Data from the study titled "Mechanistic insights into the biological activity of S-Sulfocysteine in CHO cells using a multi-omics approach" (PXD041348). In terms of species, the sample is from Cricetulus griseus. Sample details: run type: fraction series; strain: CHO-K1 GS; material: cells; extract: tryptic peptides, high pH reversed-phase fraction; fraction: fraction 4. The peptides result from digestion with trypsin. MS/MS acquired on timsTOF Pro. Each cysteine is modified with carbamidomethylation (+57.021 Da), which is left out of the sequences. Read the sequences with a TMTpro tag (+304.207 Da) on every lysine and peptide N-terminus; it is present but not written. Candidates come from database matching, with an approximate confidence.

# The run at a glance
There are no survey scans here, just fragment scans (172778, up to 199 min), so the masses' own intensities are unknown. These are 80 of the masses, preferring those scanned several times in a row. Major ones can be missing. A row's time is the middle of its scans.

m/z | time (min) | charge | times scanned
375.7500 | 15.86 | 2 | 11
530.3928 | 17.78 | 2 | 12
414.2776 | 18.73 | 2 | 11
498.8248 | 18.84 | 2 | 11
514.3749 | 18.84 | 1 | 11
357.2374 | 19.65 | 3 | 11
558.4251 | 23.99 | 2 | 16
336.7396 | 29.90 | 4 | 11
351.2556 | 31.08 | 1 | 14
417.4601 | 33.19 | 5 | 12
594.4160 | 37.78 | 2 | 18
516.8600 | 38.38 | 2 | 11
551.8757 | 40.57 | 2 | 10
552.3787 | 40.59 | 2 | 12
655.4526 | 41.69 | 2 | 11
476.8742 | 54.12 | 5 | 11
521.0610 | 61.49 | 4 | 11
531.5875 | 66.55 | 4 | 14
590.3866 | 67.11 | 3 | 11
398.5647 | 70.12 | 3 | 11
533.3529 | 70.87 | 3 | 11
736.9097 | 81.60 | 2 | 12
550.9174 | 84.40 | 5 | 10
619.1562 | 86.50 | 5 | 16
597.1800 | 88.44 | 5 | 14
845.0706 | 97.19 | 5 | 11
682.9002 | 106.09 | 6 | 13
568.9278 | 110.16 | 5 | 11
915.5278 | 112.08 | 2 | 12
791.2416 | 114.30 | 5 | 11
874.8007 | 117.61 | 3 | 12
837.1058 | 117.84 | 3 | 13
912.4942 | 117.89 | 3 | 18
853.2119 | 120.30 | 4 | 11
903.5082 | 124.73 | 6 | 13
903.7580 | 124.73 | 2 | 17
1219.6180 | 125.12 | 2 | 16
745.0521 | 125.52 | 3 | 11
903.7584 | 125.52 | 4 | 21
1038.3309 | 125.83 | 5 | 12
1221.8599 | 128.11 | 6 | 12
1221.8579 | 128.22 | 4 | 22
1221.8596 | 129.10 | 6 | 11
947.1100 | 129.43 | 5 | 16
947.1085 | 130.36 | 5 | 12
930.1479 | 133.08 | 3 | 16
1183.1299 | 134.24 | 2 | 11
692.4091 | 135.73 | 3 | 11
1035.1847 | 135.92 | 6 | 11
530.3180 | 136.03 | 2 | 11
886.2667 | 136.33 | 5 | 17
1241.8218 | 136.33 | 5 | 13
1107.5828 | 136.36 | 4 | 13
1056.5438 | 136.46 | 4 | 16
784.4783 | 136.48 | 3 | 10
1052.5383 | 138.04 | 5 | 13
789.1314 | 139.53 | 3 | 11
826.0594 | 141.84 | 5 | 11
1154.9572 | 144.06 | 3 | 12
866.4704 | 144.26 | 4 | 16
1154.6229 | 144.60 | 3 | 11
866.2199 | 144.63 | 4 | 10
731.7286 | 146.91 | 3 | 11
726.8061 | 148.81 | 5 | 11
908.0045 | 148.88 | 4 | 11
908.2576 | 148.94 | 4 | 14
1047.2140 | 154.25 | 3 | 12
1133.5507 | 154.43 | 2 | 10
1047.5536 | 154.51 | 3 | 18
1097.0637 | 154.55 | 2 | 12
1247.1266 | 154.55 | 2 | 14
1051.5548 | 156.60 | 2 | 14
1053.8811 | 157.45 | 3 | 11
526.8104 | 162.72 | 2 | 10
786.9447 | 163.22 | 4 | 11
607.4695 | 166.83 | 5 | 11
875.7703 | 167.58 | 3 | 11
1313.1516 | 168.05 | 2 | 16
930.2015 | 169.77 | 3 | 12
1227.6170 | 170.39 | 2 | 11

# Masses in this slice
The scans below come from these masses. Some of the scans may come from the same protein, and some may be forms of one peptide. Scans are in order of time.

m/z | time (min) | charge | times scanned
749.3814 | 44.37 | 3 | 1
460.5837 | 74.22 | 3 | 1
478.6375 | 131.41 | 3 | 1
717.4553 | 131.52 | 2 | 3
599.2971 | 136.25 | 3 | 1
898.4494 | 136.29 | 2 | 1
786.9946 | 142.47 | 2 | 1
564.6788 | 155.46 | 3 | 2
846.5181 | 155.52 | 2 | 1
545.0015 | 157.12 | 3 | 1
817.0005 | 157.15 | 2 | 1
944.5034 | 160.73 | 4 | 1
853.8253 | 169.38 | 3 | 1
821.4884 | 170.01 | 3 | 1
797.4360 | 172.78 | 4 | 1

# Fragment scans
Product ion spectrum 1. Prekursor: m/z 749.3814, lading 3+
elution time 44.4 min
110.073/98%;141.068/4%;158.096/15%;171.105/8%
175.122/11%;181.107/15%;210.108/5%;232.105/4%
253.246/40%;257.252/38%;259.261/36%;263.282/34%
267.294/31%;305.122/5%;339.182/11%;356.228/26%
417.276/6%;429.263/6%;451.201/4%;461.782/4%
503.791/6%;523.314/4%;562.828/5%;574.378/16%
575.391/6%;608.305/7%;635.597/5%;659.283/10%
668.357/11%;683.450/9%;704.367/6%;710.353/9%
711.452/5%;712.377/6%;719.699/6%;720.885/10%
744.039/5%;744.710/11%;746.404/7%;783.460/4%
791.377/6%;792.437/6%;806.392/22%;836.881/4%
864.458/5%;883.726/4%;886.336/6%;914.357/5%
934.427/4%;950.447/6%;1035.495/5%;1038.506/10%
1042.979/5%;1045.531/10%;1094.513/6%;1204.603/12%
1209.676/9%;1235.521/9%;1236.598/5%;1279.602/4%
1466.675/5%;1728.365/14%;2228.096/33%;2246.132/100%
Ions assigned: 175.12 [y1 +R] | 608.31 [y6] | 806.39 [y8 +PT] | 950.45 [y10 +GS] | 1094.51 [y12 +GS] | 1279.60 [y14 +GQ] | 836.88 [y18 2+] | 574.38 [b3 +GLV] | 711.45 [b4 +H] | 356.23 [b4 2+] | 1209.68 [b10] | 720.89 [b13 2+ +SGS] | 158.10 [y1-NH3] | 503.79 [b8-H2O 2+] | 668.36 [b12-H2O 2+] | 712.38 [b13-NH3 2+] | 110.07 [H immonium]
What it could be:
1. GLVHAGQGQGSGSPTGTSSTR | 0.90
From: Mitochondrial potassium channel isoform X1 (Ccdc51, A0A9J7FZA2)

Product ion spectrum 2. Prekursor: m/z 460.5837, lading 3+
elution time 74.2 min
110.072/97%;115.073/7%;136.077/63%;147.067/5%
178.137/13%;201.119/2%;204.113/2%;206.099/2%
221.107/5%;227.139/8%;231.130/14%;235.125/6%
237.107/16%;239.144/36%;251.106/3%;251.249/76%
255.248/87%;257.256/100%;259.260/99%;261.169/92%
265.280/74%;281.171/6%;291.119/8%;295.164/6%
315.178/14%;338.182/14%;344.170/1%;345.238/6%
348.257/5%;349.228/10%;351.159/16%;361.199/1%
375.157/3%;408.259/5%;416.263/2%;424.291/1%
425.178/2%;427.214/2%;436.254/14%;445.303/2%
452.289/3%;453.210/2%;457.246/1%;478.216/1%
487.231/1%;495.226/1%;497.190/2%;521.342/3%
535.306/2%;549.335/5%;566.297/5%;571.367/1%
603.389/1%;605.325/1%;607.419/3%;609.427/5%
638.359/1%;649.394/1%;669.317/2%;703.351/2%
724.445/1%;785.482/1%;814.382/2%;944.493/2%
Ions assigned: 338.18 [y2 +YR] | 453.21 [y3 +D] | 566.30 [y4 +I] | 703.35 [y5 +H] | 944.49 [y7 +LQ] | 436.25 [b1 +M] | 549.34 [b2 +L] | 814.38 [y6-NH3] | 408.26 [a1] | 521.34 [a2] | 110.07 [H immonium] | 136.08 [Y immonium]
What it could be:
1. MLQHIDYR | 0.99
From: Small nuclear ribonucleoprotein-associated protein (LOC103159417, A0A8C2LI43)

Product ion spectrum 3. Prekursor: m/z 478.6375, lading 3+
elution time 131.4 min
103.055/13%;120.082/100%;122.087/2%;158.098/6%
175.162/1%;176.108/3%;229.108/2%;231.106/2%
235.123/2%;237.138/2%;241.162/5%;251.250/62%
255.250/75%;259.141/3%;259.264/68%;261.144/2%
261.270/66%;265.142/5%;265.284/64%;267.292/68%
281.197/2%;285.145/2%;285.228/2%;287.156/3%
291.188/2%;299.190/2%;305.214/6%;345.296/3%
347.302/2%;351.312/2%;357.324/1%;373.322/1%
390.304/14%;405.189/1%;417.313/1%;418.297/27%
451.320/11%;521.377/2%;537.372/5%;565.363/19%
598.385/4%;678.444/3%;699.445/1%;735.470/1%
Ions assigned: 451.32 [y1 +K] | 598.39 [y2 +F] | 699.45 [y3 +T] | 418.30 [b1 +I] | 565.36 [b2 +F] | 678.44 [b3 +I] | 735.47 [b4 +G] | 291.19 [y2-NH3 2+] | 390.30 [a1] | 537.37 [a2] | 120.08 [F immonium] | 305.21 [whole tag]
What it could be:
1. IFIGTFK | 0.99
From: Small nuclear ribonucleoprotein-associated protein (LOC103159417, A0A8C2LI43)

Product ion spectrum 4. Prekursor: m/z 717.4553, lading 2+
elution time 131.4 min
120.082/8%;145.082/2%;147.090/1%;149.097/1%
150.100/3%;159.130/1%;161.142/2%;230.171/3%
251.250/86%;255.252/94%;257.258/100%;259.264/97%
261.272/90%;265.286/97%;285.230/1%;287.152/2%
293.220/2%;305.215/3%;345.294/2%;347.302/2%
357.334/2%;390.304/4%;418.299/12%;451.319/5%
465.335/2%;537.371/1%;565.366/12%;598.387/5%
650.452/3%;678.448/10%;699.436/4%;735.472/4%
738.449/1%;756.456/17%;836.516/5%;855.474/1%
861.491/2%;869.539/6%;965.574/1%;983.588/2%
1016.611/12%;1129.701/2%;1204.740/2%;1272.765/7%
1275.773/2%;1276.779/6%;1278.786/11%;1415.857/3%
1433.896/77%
The same neutral mass as scan 3, in a different charge state and at about the same time. Shared peaks include scan 3's b1, b2, b3, b4, y1, y2 and y3.
Ions assigned: 451.32 [y1 +K] | 598.39 [y2 +F] | 699.44 [y3 +T] | 756.46 [y4 +G] | 869.54 [y5 +I] | 1016.61 [y6 +F] | 418.30 [b1 +I] | 565.37 [b2 +F] | 678.45 [b3 +I] | 735.47 [b4 +G] | 836.52 [b5 +T] | 983.59 [b6 +F] | 738.45 [y4-H2O] | 965.57 [b6-H2O] | 390.30 [a1] | 537.37 [a2] | 650.45 [a3] | 1433.90 [precursor] | 120.08 [F immonium] | 305.22 [whole tag]
What it could be:
1. IFIGTFK | 0.90
From: Small nuclear ribonucleoprotein-associated protein (LOC103159417, A0A8C2LI43)

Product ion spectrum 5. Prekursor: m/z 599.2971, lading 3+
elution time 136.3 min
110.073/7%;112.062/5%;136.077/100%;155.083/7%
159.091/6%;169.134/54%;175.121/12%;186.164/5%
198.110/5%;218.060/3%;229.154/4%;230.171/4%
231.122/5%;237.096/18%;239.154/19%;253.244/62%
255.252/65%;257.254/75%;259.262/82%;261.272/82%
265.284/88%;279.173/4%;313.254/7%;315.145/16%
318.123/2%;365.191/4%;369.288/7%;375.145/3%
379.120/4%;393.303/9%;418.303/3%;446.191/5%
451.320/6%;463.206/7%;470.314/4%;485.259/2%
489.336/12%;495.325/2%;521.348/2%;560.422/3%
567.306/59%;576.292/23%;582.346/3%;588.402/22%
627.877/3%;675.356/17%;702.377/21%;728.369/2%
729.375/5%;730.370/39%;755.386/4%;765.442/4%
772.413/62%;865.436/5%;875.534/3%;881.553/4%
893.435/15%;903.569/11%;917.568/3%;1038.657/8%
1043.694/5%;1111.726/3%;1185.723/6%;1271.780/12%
Ions assigned: 175.12 [y1 +R] | 463.21 [y4 +AGC] | 576.29 [y5 +I] | 675.36 [y6 +V] | 772.41 [y7 +P] | 567.31 [b2 +FD] | 730.37 [b3 +Y] | 893.44 [b4 +Y] | 318.12 [y2-NH3] | 375.15 [y3-NH3] | 755.39 [y7-NH3] | 702.38 [a3] | 865.44 [a4] | 136.08 [Y immonium]
What it could be:
1. FDYYMPVIAGCR | 0.99
From: Adenosine deaminase (Ada, G3HLR7)

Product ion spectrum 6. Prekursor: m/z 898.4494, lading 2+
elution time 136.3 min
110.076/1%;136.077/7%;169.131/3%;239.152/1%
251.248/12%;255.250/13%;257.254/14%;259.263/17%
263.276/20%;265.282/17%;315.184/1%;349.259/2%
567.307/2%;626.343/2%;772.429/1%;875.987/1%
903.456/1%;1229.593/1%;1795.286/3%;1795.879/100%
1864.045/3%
Ions assigned: 903.46 [y8] | 1229.59 [y10 +YY] | 567.31 [b2 +FD] | 1795.88 [precursor] | 136.08 [Y immonium]
What it could be:
1. FDYYMPVIAGCR | 0.60
From: Adenosine deaminase (Ada, G3HLR7), if the peptide is right

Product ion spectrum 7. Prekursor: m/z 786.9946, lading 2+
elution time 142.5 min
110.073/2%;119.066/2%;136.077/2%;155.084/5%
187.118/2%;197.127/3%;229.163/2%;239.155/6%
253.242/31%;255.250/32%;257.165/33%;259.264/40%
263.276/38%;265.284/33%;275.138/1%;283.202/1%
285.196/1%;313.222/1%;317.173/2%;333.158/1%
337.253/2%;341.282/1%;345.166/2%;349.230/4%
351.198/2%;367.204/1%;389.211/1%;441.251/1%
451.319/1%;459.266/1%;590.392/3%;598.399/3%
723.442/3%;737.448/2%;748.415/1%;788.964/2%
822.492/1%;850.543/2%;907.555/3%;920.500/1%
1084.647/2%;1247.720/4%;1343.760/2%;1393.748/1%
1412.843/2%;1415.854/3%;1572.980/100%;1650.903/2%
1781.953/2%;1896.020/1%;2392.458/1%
Ions assigned: 723.44 [y7] | 1084.65 [y10 +TFL] | 590.39 [b3 +ALT] | 737.45 [b4 +F] | 850.54 [b5 +L] | 907.56 [b6 +G] | 257.17 [y2-NH3] | 1572.98 [precursor]
What it could be:
1. ALTFLGPPVVVR | 0.55
From: Dihydroorotate dehydrogenase (quinone), mitochondrial (Dhodh, G3HAH3), if the peptide is right

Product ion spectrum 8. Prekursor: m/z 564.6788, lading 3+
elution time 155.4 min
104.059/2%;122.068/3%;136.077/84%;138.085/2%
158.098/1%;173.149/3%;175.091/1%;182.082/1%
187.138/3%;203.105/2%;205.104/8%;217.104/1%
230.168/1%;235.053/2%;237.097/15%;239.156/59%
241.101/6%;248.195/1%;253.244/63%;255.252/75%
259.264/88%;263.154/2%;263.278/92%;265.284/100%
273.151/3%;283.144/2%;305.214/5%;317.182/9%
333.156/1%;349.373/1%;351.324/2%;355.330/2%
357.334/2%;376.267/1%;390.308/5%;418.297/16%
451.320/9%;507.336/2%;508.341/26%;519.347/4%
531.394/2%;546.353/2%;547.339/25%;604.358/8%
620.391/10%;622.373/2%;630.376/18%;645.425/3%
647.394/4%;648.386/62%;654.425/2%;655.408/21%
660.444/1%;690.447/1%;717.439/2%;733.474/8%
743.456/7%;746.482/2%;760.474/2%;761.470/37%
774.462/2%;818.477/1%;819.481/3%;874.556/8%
Ions assigned: 451.32 [y1 +K] | 508.34 [y2 +G] | 655.41 [y3 +F] | 818.48 [y4 +Y] | 418.30 [b1 +L] | 547.34 [b2 +E] | 648.39 [b3 +T] | 761.47 [b4 +I] | 874.56 [b5 +L] | 630.38 [b3-H2O] | 743.46 [b4-H2O] | 519.35 [a2] | 620.39 [a3] | 733.47 [a4] | 136.08 [Y immonium] | 305.21 [whole tag]
What it could be:
1. LETILYFGK | 0.99
From: Adenosine deaminase (Ada, G3HLR7)

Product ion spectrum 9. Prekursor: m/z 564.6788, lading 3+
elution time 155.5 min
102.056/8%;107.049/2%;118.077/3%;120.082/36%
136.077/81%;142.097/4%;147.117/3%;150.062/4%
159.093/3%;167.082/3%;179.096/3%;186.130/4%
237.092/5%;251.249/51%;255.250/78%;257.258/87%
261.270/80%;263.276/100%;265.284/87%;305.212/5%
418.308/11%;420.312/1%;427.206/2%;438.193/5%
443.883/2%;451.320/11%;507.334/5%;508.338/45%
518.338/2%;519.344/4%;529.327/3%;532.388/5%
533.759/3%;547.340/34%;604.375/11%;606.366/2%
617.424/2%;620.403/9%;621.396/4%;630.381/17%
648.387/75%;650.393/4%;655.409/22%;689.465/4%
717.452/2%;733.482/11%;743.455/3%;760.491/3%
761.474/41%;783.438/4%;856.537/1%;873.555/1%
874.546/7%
Same precursor as scan 8 and at about the same time. Shared peaks include that scan's b2, b3, b4, b5, y1, y2 and y3.
Ions assigned: 451.32 [y1 +K] | 508.34 [y2 +G] | 655.41 [y3 +F] | 547.34 [b2 +LE] | 648.39 [b3 +T] | 761.47 [b4 +I] | 874.55 [b5 +L] | 529.33 [b2-H2O] | 630.38 [b3-H2O] | 743.46 [b4-H2O] | 856.54 [b5-H2O] | 519.34 [a2] | 102.06 [E immonium] | 120.08 [F immonium] | 136.08 [Y immonium] | 305.21 [whole tag]
What it could be:
1. LETILYFGK | 0.99
From: Adenosine deaminase (Ada, G3HLR7)

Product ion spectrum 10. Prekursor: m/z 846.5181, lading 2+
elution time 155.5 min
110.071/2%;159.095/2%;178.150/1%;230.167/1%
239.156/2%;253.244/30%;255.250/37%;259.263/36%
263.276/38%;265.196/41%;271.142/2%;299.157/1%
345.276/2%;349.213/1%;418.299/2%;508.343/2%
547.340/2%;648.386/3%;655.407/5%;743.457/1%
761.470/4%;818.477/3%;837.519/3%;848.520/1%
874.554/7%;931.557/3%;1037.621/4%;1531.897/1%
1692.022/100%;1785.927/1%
The same neutral mass as scan 8, in a different charge state and at about the same time. The peaks in common include that scan's b1, b2, b3, b4, b5, y2, y3 and y4.
Ions assigned: 508.34 [y2 +GK] | 655.41 [y3 +F] | 818.48 [y4 +Y] | 931.56 [y5 +L] | 418.30 [b1 +L] | 547.34 [b2 +E] | 648.39 [b3 +T] | 761.47 [b4 +I] | 874.55 [b5 +L] | 1037.62 [b6 +Y] | 743.46 [b4-H2O] | 837.52 [precursor-H2O 2+] | 1692.02 [precursor]
What it could be:
1. LETILYFGK | 0.90
From: Adenosine deaminase (Ada, G3HLR7)

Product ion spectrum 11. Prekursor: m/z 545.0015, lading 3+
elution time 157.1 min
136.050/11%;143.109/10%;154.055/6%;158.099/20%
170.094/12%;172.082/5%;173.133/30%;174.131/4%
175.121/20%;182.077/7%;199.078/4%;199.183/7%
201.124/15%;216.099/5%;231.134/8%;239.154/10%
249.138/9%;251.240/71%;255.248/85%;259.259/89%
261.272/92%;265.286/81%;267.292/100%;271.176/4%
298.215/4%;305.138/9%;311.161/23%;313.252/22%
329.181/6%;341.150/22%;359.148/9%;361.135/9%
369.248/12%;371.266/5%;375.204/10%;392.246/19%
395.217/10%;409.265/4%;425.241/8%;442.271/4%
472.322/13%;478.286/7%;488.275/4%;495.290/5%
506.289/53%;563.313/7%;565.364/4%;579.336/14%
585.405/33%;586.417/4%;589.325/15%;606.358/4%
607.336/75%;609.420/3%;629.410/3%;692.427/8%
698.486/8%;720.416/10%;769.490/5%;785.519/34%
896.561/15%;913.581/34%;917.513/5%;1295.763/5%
Ions assigned: 175.12 [y1 +R] | 472.32 [y4 +AII] | 585.41 [y5 +I] | 698.49 [y6 +I] | 785.52 [y7 +S] | 913.58 [y8 +Q] | 392.25 [b1 +S] | 506.29 [b2 +N] | 607.34 [b3 +T] | 720.42 [b4 +I] | 271.18 [y2-NH3] | 896.56 [y8-NH3] | 488.28 [b2-H2O] | 589.33 [b3-H2O] | 917.51 [b6-H2O] | 478.29 [a2] | 579.34 [a3] | 692.43 [a4] | 329.18 [internal NTI]
What it could be:
1. SNTIQSIIAIIR | 0.99
From: Guanine nucleotide-binding protein G(i) subunit alpha-3 (GNAI3, Q60397)

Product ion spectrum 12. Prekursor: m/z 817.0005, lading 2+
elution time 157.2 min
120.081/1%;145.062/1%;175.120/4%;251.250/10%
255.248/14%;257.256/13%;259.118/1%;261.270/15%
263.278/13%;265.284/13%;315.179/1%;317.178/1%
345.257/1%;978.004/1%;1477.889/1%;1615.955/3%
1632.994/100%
Ions assigned: 175.12 [y1 +R] | 1632.99 [precursor]
What it could be:
1. SNTIQSIIAIIR | 0.60
From: Guanine nucleotide-binding protein G(i) subunit alpha-3 (GNAI3, Q60397), if the peptide is right

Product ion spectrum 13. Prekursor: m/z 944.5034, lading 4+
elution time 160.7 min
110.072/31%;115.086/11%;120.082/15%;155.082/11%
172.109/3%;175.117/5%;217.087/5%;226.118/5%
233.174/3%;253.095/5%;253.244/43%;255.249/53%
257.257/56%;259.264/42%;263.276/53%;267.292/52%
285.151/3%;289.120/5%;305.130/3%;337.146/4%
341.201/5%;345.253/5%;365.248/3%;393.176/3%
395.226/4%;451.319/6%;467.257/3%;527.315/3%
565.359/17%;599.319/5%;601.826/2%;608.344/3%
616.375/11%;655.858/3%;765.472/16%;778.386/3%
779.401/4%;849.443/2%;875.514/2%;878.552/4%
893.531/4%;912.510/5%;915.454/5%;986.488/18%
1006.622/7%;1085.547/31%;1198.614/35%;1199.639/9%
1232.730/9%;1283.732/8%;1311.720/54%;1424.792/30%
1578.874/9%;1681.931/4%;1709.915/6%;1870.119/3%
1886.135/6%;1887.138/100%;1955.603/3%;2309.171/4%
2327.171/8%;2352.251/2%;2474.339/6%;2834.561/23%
Ions assigned: -
What it could be: unknown

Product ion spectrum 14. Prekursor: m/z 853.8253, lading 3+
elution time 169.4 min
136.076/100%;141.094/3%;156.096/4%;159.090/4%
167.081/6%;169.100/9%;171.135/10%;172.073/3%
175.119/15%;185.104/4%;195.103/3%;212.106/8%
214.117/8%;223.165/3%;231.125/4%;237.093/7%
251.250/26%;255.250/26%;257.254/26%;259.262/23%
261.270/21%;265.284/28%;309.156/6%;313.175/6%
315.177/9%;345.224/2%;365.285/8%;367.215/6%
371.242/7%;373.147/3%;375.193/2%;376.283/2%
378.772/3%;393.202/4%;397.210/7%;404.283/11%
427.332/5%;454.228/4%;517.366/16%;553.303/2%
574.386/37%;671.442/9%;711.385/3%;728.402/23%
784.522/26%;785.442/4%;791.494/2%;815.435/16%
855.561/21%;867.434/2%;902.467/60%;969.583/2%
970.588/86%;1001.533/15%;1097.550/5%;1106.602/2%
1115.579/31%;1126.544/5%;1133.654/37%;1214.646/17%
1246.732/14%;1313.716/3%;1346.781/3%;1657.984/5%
Ions assigned: 175.12 [y1 +R] | 345.22 [y3 +GL] | 728.40 [y7] | 815.44 [y8 +S] | 902.47 [y9 +S] | 1001.53 [y10 +V] | 1115.58 [y11 +N] | 1214.65 [y12 +V] | 1313.72 [y13 +V] | 404.28 [b1 +V] | 517.37 [b2 +L] | 574.39 [b3 +G] | 671.44 [b4 +P] | 784.52 [b5 +L] | 855.56 [b6 +A] | 970.59 [b7 +D] | 1133.65 [b8 +Y] | 1246.73 [b9 +L] | 1657.98 [b13] | 376.28 [a1] | 214.12 [internal VN] | 397.21 [internal PLAD] | 136.08 [Y immonium]
What it could be:
1. VLGPLADYLVVNVSSPNTAGLR | 0.99
From: Dihydroorotate dehydrogenase (quinone), mitochondrial (Dhodh, G3HAH3)

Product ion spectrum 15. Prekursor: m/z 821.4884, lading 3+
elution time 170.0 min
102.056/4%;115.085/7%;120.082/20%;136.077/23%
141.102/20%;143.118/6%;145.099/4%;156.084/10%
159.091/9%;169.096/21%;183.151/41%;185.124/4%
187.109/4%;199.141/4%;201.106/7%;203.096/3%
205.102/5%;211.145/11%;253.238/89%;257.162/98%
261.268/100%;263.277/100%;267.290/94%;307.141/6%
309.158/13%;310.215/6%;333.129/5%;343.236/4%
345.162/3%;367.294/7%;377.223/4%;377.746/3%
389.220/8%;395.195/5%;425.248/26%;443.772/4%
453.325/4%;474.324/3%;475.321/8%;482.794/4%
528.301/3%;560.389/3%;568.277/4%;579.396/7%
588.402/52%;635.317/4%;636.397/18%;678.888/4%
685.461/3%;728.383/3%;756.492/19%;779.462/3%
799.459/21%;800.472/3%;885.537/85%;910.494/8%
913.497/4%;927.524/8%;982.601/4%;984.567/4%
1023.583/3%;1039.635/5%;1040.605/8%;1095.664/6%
Ions assigned: 636.40 [y3 +GQK] | 799.46 [y4 +Y] | 927.52 [y5 +Q] | 1040.61 [y6 +L] | 475.32 [b2 +GL] | 588.40 [b3 +L] | 685.46 [b4 +P] | 756.49 [b5 +A] | 885.54 [b6 +E] | 982.60 [b7 +P] | 1095.66 [b8 +I] | 910.49 [y5-NH3] | 1023.58 [y6-NH3] | 310.22 [internal PIV] | 395.20 [internal PAEP] | 102.06 [E immonium] | 136.08 [Y immonium]
What it could be:
1. GLLPAEPIVDILQYGQK | 0.99
From: Transforming acidic coiled-coil-containing protein 3 isoform X2 (Tacc3, A0A9J7EZ69)

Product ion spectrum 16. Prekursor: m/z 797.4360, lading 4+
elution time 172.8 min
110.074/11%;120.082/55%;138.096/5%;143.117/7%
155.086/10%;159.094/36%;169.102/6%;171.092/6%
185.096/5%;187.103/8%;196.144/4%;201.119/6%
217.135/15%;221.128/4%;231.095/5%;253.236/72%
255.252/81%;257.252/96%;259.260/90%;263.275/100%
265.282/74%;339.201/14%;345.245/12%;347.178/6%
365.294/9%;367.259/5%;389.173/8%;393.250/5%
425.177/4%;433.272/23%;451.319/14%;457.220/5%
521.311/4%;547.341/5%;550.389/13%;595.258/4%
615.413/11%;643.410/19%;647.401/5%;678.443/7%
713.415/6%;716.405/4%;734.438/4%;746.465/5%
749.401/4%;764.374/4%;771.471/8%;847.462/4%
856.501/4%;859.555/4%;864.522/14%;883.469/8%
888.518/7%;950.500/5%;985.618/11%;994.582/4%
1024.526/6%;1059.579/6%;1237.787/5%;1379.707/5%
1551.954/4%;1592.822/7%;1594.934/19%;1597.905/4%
Ions assigned: -
What it could be: unassigned

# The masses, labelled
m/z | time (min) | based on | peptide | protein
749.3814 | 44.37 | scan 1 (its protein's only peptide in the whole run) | GLVHAGQGQGSGSPTGTSSTR | Ccdc51 (rests on one peptide)
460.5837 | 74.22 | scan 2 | MLQHIDYR | Small nuclear ribonucleoprotein-associated protein (A0A8C2LI43)
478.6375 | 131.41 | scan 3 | IFIGTFK | Small nuclear ribonucleoprotein-associated protein (A0A8C2LI43)
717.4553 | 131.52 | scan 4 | IFIGTFK | Small nuclear ribonucleoprotein-associated protein (A0A8C2LI43)
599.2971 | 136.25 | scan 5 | FDYYMPVIAGCR | Ada
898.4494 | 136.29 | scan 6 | FDYYMPVIAGCR (uncertain) | Ada, if the peptide is right
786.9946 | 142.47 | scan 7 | ALTFLGPPVVVR (uncertain) | Dhodh, if the peptide is right
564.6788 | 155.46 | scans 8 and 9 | LETILYFGK | Ada
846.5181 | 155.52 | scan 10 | LETILYFGK | Ada
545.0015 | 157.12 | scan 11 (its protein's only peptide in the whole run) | SNTIQSIIAIIR | GNAI3 (rests on one peptide)
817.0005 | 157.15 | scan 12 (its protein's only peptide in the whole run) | SNTIQSIIAIIR (uncertain) | GNAI3, if the peptide is right (rests on one peptide)
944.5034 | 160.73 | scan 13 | unlabelled | -
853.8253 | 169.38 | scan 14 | VLGPLADYLVVNVSSPNTAGLR | Dhodh
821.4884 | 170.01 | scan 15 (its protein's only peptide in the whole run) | GLLPAEPIVDILQYGQK | Tacc3 (rests on one peptide)
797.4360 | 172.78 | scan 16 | unlabelled | -

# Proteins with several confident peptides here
- Scans 2, 3 and 4: 2 peptides of Small nuclear ribonucleoprotein-associated protein (LOC103159417, A0A8C2LI43). These scans cover residues 15-22 and 32-38 of its 246 residues.
- Scans 5, 8, 9 and 10: 2 peptides of Adenosine deaminase (Ada, G3HLR7). These scans cover residues 24-32 and 65-76 of its 363 residues. Scan 6 may belong here too.